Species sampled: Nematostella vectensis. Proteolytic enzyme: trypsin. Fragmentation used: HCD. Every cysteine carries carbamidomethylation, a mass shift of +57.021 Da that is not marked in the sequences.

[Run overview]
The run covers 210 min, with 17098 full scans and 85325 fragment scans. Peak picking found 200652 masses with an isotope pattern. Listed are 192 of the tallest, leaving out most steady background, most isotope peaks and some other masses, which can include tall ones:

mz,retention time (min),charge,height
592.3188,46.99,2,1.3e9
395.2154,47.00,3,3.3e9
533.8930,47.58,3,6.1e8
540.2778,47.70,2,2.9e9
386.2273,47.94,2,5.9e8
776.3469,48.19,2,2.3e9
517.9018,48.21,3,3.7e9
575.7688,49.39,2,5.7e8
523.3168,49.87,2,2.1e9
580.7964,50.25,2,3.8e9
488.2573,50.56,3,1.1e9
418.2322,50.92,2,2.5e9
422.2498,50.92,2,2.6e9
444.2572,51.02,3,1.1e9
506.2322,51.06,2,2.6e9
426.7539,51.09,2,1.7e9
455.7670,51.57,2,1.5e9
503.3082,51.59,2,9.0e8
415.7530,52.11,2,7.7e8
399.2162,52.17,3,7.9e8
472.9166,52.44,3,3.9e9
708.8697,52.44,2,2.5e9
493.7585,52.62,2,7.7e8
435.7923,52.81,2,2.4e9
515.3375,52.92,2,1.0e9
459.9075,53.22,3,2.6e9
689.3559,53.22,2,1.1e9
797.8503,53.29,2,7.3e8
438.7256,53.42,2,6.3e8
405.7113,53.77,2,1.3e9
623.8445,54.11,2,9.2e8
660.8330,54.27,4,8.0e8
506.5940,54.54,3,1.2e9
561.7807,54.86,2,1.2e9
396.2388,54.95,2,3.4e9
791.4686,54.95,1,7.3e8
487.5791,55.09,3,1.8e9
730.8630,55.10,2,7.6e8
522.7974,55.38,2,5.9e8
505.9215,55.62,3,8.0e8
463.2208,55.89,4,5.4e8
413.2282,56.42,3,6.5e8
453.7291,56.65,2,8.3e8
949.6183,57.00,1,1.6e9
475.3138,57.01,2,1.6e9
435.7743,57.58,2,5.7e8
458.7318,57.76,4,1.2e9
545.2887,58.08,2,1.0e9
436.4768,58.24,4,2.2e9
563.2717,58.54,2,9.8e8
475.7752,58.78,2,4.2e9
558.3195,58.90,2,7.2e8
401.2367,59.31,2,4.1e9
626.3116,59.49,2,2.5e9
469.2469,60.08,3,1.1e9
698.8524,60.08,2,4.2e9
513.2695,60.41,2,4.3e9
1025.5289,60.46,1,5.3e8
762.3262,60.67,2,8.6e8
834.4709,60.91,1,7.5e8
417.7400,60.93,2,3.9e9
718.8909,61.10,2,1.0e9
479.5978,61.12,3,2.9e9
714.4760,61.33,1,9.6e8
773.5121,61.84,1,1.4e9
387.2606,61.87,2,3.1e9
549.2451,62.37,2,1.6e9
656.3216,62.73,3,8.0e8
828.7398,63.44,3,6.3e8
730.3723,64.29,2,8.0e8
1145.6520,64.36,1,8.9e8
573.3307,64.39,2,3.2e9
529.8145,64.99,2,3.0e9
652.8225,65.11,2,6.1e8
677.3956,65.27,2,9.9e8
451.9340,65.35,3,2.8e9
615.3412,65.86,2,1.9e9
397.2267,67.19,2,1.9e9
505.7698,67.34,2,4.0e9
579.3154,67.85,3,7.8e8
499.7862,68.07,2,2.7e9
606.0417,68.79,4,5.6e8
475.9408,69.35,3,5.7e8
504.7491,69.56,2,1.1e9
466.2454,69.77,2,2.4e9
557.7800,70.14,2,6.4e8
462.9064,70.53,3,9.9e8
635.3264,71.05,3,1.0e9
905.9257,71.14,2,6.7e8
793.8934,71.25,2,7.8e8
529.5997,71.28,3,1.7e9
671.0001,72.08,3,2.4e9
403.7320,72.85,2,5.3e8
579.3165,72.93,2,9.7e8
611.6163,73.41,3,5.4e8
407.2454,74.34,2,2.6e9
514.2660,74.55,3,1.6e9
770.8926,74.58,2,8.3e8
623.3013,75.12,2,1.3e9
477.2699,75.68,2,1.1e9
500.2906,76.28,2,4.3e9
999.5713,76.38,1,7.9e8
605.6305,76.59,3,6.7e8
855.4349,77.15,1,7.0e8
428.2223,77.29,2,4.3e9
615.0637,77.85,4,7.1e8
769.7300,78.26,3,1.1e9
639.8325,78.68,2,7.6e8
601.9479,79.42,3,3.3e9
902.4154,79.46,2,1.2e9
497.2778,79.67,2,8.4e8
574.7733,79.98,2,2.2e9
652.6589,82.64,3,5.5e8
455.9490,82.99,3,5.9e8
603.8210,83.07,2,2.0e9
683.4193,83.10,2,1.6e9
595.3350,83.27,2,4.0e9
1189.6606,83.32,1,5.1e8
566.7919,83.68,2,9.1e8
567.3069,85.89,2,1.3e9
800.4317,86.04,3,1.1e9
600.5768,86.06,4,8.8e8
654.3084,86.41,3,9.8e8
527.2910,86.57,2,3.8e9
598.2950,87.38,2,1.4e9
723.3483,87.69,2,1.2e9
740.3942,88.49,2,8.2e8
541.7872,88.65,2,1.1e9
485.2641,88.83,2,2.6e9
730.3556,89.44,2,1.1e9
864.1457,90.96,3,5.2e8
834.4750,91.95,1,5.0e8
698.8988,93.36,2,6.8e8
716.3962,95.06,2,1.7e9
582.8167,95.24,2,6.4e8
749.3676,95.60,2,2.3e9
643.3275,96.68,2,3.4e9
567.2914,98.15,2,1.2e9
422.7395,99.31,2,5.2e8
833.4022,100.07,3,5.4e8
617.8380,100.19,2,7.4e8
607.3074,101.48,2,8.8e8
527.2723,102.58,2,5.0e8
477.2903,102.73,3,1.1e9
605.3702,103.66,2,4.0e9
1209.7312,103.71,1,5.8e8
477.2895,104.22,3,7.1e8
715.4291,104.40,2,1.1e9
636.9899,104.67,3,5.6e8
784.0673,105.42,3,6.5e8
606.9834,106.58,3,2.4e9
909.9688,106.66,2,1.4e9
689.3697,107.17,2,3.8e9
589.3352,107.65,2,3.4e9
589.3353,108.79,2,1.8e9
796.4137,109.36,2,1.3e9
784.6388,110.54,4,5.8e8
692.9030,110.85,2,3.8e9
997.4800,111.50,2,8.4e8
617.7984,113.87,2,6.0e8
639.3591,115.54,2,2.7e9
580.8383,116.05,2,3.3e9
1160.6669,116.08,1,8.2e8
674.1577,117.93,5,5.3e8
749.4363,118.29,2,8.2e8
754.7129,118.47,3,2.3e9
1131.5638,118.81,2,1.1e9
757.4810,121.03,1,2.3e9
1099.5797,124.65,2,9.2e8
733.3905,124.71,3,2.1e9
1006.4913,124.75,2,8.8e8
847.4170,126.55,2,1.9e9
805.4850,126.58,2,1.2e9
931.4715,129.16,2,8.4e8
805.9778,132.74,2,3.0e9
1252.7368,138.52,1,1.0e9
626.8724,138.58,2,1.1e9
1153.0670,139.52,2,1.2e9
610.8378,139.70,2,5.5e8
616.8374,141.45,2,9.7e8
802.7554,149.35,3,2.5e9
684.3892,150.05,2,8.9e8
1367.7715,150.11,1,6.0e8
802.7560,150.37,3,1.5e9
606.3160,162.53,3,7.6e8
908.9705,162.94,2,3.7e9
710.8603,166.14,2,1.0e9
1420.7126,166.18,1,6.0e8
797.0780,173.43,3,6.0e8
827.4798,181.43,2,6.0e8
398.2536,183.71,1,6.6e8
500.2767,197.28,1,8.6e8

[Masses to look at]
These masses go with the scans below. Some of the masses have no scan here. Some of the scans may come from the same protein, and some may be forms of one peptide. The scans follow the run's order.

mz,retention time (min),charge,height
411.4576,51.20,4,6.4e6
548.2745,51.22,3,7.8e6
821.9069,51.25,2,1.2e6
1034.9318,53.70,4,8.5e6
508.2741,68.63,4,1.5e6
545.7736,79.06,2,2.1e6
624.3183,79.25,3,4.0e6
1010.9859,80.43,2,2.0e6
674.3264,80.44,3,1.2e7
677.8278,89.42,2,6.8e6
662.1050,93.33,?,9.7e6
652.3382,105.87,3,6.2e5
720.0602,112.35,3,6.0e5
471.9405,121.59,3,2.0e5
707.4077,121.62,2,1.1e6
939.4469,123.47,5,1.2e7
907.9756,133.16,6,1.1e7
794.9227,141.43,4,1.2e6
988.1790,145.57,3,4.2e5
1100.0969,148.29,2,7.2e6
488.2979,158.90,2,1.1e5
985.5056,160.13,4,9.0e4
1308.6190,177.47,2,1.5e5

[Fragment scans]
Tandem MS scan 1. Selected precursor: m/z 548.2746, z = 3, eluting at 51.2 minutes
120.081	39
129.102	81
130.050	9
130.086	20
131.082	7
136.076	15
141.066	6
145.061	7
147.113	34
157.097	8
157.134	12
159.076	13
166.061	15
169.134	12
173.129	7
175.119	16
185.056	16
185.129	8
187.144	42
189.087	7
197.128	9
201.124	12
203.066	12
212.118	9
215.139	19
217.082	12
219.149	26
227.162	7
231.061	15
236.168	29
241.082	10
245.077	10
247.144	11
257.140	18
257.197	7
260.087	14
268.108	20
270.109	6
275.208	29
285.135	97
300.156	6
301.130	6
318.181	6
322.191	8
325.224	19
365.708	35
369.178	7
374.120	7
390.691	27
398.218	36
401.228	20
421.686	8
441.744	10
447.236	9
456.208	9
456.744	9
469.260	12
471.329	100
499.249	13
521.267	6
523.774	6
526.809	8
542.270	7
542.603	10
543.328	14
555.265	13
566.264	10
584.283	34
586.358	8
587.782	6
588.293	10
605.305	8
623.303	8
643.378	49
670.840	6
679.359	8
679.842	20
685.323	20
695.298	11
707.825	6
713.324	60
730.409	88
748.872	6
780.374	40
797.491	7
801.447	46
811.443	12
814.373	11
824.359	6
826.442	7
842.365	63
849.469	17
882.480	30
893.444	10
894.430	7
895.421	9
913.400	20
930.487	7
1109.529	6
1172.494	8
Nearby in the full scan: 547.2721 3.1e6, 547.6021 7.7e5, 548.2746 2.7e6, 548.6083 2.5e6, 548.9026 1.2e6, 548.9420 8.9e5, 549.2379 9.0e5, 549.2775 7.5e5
Top hit: FHLADEEASGDPVKK [very high]
Matched peaks: y1 147.113, y2 275.208, y4 471.329, y4²⁺ 236.168, y5 586.358, y6 643.378, y6²⁺ 322.191, y7 730.409, y7²⁺ 365.708, y8 801.447, y8²⁺ 401.228, y9 930.487, y11²⁺ 587.782, y12²⁺ 623.303, y13²⁺ 679.842, y14³⁺ 499.249, b2 285.135, b3 398.218, b4 469.260, b5 584.283, b6 713.324, b7 842.365, b7²⁺ 421.686, b8 913.400, b11 1172.494, y1-H2O 129.102, y1-NH3 130.086, y2-H2O 257.197, y9-H2O²⁺ 456.744, y10-H2O²⁺ 521.267, y13-H2O²⁺ 670.840, b7-H2O 824.359, a2 257.140, a7 814.373, precursor-H2O³⁺ 542.270, precursor-NH3³⁺ 542.603, AS-CO internal 131.082, AS-H2O internal 141.066, SG internal 145.061, LA-CO internal 157.134, AS internal 159.076, PV-CO internal 169.134, LA internal 185.129, PV internal 197.128, DE-CO internal 217.082, DE internal 245.077, SGD internal 260.087, GDP internal 270.109, LAD internal 300.156, PVK internal 325.224, GDPV internal 369.178, DEE internal 374.120, immonium F 120.081

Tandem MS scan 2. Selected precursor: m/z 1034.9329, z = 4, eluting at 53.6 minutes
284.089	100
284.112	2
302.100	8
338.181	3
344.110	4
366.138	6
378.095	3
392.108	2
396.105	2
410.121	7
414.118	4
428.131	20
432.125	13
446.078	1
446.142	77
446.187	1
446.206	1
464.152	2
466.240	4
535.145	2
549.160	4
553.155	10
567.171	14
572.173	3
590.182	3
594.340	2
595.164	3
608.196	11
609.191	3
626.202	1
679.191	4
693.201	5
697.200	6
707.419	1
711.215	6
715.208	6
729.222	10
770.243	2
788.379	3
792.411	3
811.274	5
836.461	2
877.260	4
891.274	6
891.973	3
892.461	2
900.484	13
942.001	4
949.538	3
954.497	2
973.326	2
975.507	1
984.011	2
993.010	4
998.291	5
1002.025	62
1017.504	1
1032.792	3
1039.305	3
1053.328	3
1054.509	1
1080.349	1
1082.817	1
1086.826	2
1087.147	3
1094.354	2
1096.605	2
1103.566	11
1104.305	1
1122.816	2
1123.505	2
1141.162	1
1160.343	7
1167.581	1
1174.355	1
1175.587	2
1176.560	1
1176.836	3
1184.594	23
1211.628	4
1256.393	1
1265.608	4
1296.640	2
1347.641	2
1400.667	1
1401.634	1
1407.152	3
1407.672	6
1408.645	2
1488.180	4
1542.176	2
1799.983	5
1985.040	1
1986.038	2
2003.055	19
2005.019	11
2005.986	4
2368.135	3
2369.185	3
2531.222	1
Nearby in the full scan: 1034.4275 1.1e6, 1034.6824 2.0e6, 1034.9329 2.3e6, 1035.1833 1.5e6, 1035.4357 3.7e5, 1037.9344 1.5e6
Top hit: none found

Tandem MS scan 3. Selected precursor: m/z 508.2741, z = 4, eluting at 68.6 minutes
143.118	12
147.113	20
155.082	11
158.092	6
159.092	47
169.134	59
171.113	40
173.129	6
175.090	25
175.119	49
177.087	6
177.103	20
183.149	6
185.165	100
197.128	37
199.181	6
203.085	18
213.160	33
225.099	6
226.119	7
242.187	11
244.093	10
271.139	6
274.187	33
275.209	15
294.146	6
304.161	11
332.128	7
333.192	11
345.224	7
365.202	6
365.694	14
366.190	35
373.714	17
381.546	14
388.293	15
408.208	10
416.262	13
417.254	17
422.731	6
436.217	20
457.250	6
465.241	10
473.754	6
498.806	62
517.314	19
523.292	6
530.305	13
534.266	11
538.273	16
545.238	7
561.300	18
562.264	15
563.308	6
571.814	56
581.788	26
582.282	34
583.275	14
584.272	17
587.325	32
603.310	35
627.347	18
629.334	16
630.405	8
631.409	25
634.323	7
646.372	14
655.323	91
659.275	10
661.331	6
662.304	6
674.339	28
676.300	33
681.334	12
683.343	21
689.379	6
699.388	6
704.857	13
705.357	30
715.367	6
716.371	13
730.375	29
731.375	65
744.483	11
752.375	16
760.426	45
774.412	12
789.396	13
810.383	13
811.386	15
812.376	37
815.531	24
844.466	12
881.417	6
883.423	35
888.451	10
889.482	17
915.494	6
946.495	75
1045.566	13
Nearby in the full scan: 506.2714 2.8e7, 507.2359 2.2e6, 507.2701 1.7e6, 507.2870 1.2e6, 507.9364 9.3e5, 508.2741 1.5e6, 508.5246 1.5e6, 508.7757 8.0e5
Top hit: VIKDNGFNPVWNEEIKK [very high]
Matched peaks: y1 147.113, y2 275.209, y3 388.293, y5 646.372, y6 760.426, y7 946.495, y7²⁺ 473.754, y8 1045.566, y8²⁺ 523.292, y9²⁺ 571.814, y9³⁺ 381.546, b2 213.160, b6 627.347, b7 774.412, b8 888.451, y7-NH3²⁺ 465.241, y9-NH3²⁺ 563.308, b8-NH3²⁺ 436.217, a2 185.165, immonium W 159.092

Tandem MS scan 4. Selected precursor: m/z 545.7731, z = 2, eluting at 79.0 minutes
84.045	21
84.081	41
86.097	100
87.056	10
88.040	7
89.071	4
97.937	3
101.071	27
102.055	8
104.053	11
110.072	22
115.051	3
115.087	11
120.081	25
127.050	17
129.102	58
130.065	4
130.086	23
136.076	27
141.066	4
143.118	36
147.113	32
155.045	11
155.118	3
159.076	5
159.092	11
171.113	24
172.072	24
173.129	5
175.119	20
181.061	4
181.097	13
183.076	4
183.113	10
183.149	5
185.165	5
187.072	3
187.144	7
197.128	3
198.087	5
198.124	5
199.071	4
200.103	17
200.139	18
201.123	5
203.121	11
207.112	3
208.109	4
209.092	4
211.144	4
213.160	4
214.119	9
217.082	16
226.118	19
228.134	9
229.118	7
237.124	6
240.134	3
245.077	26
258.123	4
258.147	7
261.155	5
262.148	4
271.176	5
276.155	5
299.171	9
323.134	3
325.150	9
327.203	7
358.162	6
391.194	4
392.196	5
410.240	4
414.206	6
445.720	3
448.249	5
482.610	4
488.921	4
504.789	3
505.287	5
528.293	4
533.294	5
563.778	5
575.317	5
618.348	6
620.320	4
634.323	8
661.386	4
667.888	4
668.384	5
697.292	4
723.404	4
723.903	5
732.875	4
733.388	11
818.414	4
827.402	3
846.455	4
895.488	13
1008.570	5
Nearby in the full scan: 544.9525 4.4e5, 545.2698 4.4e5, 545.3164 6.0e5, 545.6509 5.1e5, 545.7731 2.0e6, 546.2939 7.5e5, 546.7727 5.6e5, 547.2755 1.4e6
Top hit: DEIVEIMNK [high]
Matched peaks: y1 147.113, y2 261.155, y3 392.196, y5 634.323, y6 733.388, b2 245.077, b3 358.162, y1-H2O 129.102, y1-NH3 130.086, a1 88.040, a2 217.082, immonium E-H2O 84.045, immonium K-NH3 84.081, immonium L/I 86.097, immonium N 87.056, immonium E 102.055, immonium M 104.053

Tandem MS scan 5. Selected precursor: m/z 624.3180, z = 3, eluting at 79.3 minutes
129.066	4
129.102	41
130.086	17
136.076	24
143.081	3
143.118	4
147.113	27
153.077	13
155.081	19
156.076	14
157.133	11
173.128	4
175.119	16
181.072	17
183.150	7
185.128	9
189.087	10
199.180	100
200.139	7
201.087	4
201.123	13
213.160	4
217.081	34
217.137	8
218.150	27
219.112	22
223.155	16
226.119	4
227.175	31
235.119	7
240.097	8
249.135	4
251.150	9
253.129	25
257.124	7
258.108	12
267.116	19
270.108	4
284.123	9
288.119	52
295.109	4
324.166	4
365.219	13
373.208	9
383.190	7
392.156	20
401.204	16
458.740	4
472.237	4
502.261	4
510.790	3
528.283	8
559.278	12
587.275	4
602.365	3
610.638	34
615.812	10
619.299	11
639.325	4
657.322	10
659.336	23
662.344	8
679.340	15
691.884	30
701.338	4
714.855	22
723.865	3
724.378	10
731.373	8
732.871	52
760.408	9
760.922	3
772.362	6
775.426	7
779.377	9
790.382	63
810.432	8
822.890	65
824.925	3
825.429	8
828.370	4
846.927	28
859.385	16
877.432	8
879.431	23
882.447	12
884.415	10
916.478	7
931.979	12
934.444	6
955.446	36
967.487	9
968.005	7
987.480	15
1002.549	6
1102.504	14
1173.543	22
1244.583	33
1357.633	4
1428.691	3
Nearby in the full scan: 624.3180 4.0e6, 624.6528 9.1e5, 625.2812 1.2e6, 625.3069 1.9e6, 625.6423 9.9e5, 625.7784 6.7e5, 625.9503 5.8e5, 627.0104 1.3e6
Top hit: LLSEAIAADKSDEYFAK [very high]
Matched peaks: y1 147.113, y2 218.150, y3 365.219, y4 528.283, y5 657.322, y7 859.385, y8 987.480, y9 1102.504, y10 1173.543, y10²⁺ 587.275, y11 1244.583, y12²⁺ 679.340, y13 1428.691, y13²⁺ 714.855, y14²⁺ 779.377, y15²⁺ 822.890, y16²⁺ 879.431, b2 227.175, y1-H2O 129.102, y1-NH3 130.086, y2-H2O 200.139, y2-NH3 201.123, a2 199.180, AAD internal 258.108, SEA-H2O internal 270.108, SEA internal 288.119, LSEA internal 401.204, immonium Y 136.076

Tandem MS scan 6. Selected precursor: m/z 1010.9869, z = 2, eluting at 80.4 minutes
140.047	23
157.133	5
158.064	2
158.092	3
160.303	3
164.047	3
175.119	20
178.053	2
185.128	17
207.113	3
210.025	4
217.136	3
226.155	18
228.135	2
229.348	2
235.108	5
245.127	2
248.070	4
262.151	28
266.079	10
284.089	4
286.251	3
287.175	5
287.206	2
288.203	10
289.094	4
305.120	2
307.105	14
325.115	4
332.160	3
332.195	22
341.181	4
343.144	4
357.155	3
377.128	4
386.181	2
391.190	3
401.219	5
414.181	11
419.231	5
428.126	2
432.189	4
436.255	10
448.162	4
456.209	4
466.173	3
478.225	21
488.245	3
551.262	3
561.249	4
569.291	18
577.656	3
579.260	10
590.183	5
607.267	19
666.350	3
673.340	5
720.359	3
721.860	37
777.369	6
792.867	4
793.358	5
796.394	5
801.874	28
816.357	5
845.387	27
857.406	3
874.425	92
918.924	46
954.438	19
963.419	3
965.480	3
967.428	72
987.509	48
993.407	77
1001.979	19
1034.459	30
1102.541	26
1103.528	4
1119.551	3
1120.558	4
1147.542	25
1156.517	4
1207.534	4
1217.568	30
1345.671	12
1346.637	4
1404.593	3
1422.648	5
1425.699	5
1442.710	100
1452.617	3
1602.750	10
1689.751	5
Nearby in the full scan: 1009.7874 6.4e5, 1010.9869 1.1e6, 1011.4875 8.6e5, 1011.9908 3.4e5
Top hit: IAFSCPKDDLPGIESESR [very high]
Matched peaks: y1 175.119, y2 262.151, y3 391.190, y4 478.225, y5 607.267, y6 720.359, y7 777.369, y8 874.425, y9 987.509, y10 1102.541, y11 1217.568, y12 1345.671, y12²⁺ 673.340, y13 1442.710, y13²⁺ 721.860, y14 1602.750, y14²⁺ 801.874, y15 1689.751, y15²⁺ 845.387, y16²⁺ 918.924, y17²⁺ 954.438, b2 185.128, b3 332.195, b4 419.231, b5 579.260, b9 1034.459, b10 1147.542, y1-NH3 158.092, y2-NH3 245.127, y8-NH3 857.406, y13-NH3 1425.699, y14-H2O²⁺ 792.867, y14-NH3²⁺ 793.358, b4-H2O 401.219, b5-H2O 561.249, a2 157.133, a5 551.262, a10 1119.551, precursor-H2O²⁺ 1001.979, FS-CO internal 207.113, PK internal 226.155, FS internal 235.108, SC internal 248.070, PKD internal 341.181, PKDD internal 456.209, AFSC internal 466.173, PKDDL internal 569.291, a10 isotope 1120.558

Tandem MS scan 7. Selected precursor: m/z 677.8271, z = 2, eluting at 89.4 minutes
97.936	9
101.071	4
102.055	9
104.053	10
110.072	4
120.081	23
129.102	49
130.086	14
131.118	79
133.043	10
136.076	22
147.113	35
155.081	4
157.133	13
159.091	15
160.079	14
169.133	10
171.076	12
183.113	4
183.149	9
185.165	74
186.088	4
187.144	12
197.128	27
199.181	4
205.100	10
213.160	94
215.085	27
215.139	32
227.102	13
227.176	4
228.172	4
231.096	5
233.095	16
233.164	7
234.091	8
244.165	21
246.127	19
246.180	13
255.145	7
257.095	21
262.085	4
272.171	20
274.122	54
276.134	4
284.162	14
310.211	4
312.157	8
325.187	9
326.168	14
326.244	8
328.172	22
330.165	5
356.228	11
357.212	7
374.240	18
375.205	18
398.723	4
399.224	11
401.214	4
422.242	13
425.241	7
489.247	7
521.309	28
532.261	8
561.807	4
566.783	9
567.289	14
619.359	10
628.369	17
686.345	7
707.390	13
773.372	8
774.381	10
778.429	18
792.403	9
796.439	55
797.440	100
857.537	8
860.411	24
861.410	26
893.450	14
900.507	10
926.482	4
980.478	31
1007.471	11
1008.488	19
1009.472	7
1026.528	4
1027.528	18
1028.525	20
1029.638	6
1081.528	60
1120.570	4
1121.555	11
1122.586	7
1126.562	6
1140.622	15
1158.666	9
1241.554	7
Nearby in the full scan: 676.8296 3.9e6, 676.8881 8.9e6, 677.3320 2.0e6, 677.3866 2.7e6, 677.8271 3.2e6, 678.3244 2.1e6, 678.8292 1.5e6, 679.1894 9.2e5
Top hit: LCTSDAWFQVK [very high]
Matched peaks: y1 147.113, y2 246.180, y3 374.240, y4 521.309, y5 707.390, y6 778.429, y7 893.450, y8 980.478, y9 1081.528, y10 1241.554, b2 274.122, y1-H2O 129.102, y1-NH3 130.086, y2-H2O 228.172, y3-H2O 356.228, y3-NH3 357.212, y9-H2O²⁺ 532.261, a2 246.127, FQV internal 375.205, immonium Q 101.071, immonium F 120.081, immonium C(cam) 133.043, immonium W 159.091
Likely interfering peptide: MTLFSSGLDEPR, 2+, precursor 676.83. Ions: b2 233.095, y2 272.171, y3 401.214, y6 686.345, y8 860.411, y10 1120.570

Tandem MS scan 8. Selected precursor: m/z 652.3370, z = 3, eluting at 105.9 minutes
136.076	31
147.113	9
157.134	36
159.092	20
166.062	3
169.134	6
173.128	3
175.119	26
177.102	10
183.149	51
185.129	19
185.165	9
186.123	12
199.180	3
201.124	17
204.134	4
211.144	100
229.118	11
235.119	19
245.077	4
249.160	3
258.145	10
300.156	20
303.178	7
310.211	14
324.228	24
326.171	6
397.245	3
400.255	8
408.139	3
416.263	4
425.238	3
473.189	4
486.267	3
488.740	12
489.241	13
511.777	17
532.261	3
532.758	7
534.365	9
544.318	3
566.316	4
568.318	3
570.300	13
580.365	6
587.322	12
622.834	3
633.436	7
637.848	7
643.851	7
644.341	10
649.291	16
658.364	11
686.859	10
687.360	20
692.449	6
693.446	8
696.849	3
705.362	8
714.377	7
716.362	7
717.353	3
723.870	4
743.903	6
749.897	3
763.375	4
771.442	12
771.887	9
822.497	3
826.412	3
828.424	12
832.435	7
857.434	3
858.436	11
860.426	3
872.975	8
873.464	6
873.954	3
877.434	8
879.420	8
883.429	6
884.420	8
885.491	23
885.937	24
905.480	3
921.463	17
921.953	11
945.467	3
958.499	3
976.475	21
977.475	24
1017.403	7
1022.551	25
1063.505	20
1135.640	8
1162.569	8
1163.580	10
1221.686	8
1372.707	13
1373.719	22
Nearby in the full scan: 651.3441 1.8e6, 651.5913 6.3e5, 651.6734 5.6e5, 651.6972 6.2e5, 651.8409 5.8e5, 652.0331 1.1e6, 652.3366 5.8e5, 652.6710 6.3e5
Top hit: LADLDEYLHNLNQIQR [very high]
Matched peaks: y1 175.119, y2 303.178, y3 416.263, y4 544.318, y5 658.364, y6 771.442, y7 885.491, y8 1022.551, y8²⁺ 511.777, y9 1135.640, y9²⁺ 568.318, y11²⁺ 714.377, y12²⁺ 771.887, y13²⁺ 828.424, y14²⁺ 885.937, y15²⁺ 921.463, b2 185.129, b3 300.156, y11-H2O²⁺ 705.362, y12-NH3²⁺ 763.375, y14-NH3²⁺ 877.434, a2 157.134, DEY internal 408.139, DLDE internal 473.189, immonium Y 136.076

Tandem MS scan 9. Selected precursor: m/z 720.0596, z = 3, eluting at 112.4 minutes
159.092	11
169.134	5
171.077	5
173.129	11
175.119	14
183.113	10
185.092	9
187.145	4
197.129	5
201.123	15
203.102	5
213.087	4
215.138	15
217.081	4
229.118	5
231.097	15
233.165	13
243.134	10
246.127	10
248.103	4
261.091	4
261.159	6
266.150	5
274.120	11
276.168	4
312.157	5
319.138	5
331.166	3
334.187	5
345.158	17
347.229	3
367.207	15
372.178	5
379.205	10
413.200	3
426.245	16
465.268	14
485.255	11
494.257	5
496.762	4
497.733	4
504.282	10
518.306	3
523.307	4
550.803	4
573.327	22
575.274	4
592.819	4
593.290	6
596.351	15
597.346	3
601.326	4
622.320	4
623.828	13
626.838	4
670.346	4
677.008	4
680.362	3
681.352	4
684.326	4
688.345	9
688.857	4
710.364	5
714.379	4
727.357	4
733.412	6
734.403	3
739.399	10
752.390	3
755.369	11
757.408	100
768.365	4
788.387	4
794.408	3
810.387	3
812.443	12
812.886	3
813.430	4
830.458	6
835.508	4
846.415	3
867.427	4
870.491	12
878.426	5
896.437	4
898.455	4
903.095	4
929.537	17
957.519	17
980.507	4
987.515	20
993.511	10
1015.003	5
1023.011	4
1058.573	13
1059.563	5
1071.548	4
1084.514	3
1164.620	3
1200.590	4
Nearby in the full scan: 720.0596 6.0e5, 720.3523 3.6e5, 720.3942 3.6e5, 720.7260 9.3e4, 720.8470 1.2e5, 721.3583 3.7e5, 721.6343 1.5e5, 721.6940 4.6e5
Top hit: LFKDPVDTALTSLPSPESLK [very high]
Matched peaks: y3 347.229, y5 573.327, y7 757.408, y7²⁺ 379.205, y8 870.491, y9 957.519, y10 1058.573, b2 261.159, b4 504.282, b5 601.326, b9 987.515, b9²⁺ 494.257, b10²⁺ 550.803, y7-H2O 739.399, b8-H2O 898.455, b9-H2O²⁺ 485.255, b11-NH3²⁺ 592.819, a2 233.165, precursor-NH3³⁺ 714.379, DPV internal 312.157, PVDT internal 413.200

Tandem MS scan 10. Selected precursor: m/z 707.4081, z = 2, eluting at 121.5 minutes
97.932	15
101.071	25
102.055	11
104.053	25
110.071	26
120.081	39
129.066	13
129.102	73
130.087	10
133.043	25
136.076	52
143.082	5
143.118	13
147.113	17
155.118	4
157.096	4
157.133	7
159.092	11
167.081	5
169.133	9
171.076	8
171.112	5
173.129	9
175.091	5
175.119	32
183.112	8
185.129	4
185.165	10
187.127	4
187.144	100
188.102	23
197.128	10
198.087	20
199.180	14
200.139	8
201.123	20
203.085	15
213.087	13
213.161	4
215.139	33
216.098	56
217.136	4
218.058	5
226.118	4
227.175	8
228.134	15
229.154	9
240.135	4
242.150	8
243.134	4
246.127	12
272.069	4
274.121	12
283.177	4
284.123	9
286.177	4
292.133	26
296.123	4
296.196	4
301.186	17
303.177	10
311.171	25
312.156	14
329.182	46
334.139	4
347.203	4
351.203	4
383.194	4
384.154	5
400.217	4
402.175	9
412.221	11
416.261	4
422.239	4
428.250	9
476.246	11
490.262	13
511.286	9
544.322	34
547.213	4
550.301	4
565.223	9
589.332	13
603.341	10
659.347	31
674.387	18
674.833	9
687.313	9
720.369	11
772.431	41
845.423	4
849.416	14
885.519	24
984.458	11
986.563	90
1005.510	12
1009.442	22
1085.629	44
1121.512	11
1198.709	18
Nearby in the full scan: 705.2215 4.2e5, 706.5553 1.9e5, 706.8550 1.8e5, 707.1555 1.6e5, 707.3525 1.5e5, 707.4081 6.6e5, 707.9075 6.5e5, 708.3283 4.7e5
Top hit: NTLVTLLDQLQR [very high]
Matched peaks: y1 175.119, y2 303.177, y3 416.261, y4 544.322, y5 659.347, y6 772.431, y7 885.519, y8 986.563, y9 1085.629, y10 1198.709, b2 216.098, b3 329.182, b4 428.250, b2-H2O 198.087, b3-H2O 311.171, b3-NH3 312.156, b5-H2O 511.286, a2 188.102, a3 301.186, immonium Q 101.071

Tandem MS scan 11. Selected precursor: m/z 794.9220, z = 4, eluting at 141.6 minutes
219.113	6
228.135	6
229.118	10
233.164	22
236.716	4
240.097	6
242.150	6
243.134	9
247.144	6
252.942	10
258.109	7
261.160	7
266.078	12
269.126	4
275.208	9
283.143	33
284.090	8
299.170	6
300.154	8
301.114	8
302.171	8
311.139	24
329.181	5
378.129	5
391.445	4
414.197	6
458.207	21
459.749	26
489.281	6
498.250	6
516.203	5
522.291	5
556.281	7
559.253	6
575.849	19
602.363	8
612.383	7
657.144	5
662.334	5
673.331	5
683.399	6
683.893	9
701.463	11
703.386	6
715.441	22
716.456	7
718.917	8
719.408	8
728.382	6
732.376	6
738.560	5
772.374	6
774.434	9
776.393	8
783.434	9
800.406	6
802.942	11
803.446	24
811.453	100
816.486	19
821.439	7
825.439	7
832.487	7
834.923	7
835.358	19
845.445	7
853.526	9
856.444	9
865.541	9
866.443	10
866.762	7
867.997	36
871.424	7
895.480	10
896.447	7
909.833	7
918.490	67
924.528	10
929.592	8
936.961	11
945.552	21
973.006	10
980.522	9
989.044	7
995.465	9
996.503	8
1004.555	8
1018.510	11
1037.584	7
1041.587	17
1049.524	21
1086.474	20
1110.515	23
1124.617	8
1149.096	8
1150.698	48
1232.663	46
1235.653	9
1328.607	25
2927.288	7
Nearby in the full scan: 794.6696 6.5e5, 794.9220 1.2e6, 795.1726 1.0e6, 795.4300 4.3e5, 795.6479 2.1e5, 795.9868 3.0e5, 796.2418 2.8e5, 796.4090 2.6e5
Top hit: FYFIGDDDLLEILGQATNPTVIQSHLKK at M+1 [very high]
Matched peaks: y2 275.208, y5 612.383, y7 853.526, y10 1150.698, y10²⁺ 575.849, y12²⁺ 683.399, y13²⁺ 718.917, y14³⁺ 522.291, y15²⁺ 811.453, y16²⁺ 867.997, y17²⁺ 924.528, b2 311.139, b3 458.207, b9 1086.474, b11 1328.607, y14-NH3²⁺ 774.434, y15-NH3²⁺ 802.942, a2 283.143, LGQ internal 299.170, IQS internal 329.181, TNPT internal 414.197, y15-NH3²⁺ isotope 803.446

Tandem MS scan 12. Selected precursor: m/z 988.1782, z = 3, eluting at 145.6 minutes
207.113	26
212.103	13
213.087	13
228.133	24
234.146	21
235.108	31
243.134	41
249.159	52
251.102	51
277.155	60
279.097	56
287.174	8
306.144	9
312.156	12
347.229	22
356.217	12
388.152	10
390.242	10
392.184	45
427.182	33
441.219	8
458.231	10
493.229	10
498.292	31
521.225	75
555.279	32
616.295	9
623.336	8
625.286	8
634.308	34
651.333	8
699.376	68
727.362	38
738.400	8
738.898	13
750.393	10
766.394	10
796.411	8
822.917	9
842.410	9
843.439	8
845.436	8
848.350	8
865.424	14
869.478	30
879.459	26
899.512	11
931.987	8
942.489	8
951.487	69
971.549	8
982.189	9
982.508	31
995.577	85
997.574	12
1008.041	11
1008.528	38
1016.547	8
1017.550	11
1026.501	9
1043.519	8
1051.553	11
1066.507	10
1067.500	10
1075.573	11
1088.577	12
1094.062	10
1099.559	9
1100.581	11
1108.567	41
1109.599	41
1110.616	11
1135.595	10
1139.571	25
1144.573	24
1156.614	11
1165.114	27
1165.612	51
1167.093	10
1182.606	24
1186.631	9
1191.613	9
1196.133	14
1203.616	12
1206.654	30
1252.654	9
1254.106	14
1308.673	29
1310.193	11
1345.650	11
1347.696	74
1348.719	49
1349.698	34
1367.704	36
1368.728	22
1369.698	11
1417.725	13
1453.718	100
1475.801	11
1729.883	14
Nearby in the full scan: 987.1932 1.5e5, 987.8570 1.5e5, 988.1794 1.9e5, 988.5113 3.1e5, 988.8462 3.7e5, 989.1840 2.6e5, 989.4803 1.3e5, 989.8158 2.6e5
Top hit: DYLEIINSLPDVDKPSFFGLPANIER [very high]
Matched peaks: y6 699.376, y8 869.478, y9 1016.547, y12 1347.696, y13 1475.801, y13²⁺ 738.400, y15²⁺ 845.436, y17²⁺ 951.487, y18²⁺ 1008.041, y19²⁺ 1051.553, y20²⁺ 1108.567, y21²⁺ 1165.114, b2 279.097, b3 392.184, b4 521.225, b5 634.308, y17-H2O²⁺ 942.489, y20-H2O²⁺ 1099.559, y21-NH3²⁺ 1156.614, b5-H2O 616.295, b7-H2O 843.439, a2 251.102, a4 493.229, precursor-H2O³⁺ 982.189, precursor-NH3³⁺ 982.508, PDV internal 312.156, LEI internal 356.217, PDVD internal 427.182, PDVDK internal 555.279, y13²⁺ isotope 738.898, y21²⁺ isotope 1165.612

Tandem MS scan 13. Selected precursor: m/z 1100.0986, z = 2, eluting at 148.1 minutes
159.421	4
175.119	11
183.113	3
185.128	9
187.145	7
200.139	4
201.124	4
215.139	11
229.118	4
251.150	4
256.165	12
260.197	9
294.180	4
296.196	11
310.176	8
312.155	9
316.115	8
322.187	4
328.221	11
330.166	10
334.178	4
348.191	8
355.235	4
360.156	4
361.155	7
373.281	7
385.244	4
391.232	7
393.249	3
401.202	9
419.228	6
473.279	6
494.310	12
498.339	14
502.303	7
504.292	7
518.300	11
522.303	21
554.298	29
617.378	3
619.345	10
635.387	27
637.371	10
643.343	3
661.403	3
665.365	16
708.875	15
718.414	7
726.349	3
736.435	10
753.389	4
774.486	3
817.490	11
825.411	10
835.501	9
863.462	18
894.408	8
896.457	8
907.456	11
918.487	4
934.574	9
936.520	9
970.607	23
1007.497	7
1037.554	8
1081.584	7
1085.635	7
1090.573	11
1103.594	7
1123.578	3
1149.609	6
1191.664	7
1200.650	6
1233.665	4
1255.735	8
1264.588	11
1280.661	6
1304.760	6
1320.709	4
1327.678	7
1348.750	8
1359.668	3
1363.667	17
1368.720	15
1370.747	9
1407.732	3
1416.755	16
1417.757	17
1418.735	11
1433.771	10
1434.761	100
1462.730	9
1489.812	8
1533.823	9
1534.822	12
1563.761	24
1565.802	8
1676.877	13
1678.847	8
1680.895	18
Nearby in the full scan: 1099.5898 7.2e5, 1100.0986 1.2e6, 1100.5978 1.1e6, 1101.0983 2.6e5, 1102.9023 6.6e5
Top hit: TLLIQEMDGIDPVLYPILR [high]
Matched peaks: y1 175.119, y4 498.339, y5 661.403, y6 774.486, y8 970.607, y9 1085.635, y11 1255.735, b2 215.139, b3 328.221, a2 187.145
Likely interfering peptide: ALAYVFVPSNVIAEYVLSSR, 2+, precursor 1099.60. Ions: b2 185.128, b3 256.165, b4 419.228, b5 518.300, b6 665.365, y9 1037.554, y13 1434.761, y14 1533.823, y15 1680.895

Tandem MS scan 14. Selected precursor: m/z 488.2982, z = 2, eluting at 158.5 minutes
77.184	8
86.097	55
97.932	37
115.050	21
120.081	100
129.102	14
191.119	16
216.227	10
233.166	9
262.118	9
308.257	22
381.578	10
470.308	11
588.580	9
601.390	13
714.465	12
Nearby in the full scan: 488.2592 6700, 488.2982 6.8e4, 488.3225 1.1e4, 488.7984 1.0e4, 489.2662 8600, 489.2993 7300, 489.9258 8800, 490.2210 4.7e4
Top hit: NFRALKAR [low]
Matched peaks: y6 714.465, b2 262.118, y4-NH3 470.308, immonium L/I 86.097, immonium F 120.081

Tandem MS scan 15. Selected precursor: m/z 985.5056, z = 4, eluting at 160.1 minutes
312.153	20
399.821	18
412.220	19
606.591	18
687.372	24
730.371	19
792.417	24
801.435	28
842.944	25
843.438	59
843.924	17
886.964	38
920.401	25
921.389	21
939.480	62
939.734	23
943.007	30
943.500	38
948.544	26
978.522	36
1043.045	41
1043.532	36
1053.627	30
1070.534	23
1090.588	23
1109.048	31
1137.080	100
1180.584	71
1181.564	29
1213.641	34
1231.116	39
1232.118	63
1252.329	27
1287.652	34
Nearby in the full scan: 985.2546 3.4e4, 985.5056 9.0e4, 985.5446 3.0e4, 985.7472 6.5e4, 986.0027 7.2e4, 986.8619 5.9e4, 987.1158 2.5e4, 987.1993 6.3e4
Top hit: SITQEVQTIDTFLTSGMEALSTRPQTVEEIGEANLK at M+2 [high]
Matched peaks: y14²⁺ 792.417, y15²⁺ 842.944, y17²⁺ 943.007, y18²⁺ 978.522, y19²⁺ 1043.045, y21²⁺ 1137.080, y22²⁺ 1180.584, y23²⁺ 1231.116, y24²⁺ 1287.652, b4-H2O 412.220, y15²⁺ isotope 843.438

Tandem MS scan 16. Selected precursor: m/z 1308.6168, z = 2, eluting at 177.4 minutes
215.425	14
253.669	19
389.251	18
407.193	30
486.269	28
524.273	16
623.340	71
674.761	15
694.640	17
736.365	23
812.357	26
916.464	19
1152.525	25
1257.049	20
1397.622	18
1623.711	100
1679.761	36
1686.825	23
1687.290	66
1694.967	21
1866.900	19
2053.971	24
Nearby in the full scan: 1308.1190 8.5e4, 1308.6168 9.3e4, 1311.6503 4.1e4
Top hit: not identified

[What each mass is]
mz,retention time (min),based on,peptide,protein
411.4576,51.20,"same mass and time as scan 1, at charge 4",FHLADEEASGDPVKK,VOC domain-containing protein (A7RM33)
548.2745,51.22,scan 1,FHLADEEASGDPVKK,VOC domain-containing protein (A7RM33)
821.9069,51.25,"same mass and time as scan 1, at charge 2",FHLADEEASGDPVKK,VOC domain-containing protein (A7RM33)
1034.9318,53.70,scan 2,unknown,-
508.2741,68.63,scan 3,VIKDNGFNPVWNEEIKK,Phosphoinositide phospholipase C (A7SDH9)
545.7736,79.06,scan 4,DEIVEIMNK,Phosphoinositide phospholipase C (A7SDH9)
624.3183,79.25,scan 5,LLSEAIAADKSDEYFAK,VOC domain-containing protein (A7RM33)
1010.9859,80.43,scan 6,IAFSCPKDDLPGIESESR,VOC domain-containing protein (A7RM33)
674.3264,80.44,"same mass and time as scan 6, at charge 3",IAFSCPKDDLPGIESESR,VOC domain-containing protein (A7RM33)
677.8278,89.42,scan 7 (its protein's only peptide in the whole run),LCTSDAWFQVK,"Delta(3,5)-Delta(2,4)-dienoyl-CoA isomerase, mitochondrial (A7SDI6) (rests on one peptide)"
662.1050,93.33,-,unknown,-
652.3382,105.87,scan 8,LADLDEYLHNLNQIQR,Cytoplasmic dynein 2 heavy chain 1 (A7SBE7)
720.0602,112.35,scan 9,LFKDPVDTALTSLPSPESLK,Phosphoinositide phospholipase C (A7SDH9)
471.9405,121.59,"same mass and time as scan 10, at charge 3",NTLVTLLDQLQR,Cytoplasmic dynein 2 heavy chain 1 (A7SBE7)
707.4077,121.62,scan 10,NTLVTLLDQLQR,Cytoplasmic dynein 2 heavy chain 1 (A7SBE7)
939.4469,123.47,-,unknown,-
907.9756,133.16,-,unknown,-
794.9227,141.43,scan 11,FYFIGDDDLLEILGQATNPTVIQSHLKK at M+1,Cytoplasmic dynein 2 heavy chain 1 (A7SBE7)
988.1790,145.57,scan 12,DYLEIINSLPDVDKPSFFGLPANIER,Cytoplasmic dynein 2 heavy chain 1 (A7SBE7)
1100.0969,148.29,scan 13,TLLIQEMDGIDPVLYPILR,Cytoplasmic dynein 2 heavy chain 1 (A7SBE7)
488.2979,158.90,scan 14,NFRALKAR (uncertain),"Cytoplasmic dynein 2 heavy chain 1 (A7SBE7), if the peptide is right"
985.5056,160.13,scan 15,SITQEVQTIDTFLTSGMEALSTRPQTVEEIGEANLK at M+2,Cytoplasmic dynein 2 heavy chain 1 (A7SBE7)
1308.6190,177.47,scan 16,unknown,-

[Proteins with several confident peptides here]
- Scans 1, 5 and 6: 3 peptides of VOC domain-containing protein (NEMVEDRAFT_v1g179620, A7RM33). These scans cover residues 125-139, 198-215 and 270-286 of its 294 residues.
- Scans 3, 4 and 9: 3 peptides of Phosphoinositide phospholipase C (NEMVEDRAFT_v1g114299, A7SDH9). These scans cover residues 124-132, 324-343 and 586-602 of its 665 residues.
- Scans 8, 10, 11, 12, 13 and 15: 6 peptides of Cytoplasmic dynein 2 heavy chain 1 (NEMVEDRAFT_v1g244113, A7SBE7). These scans cover residues 947-982, 1340-1355, 1407-1418, 1437-1464, 3342-3360 and 3984-4009 of its 4294 residues. Scan 14 may belong here too.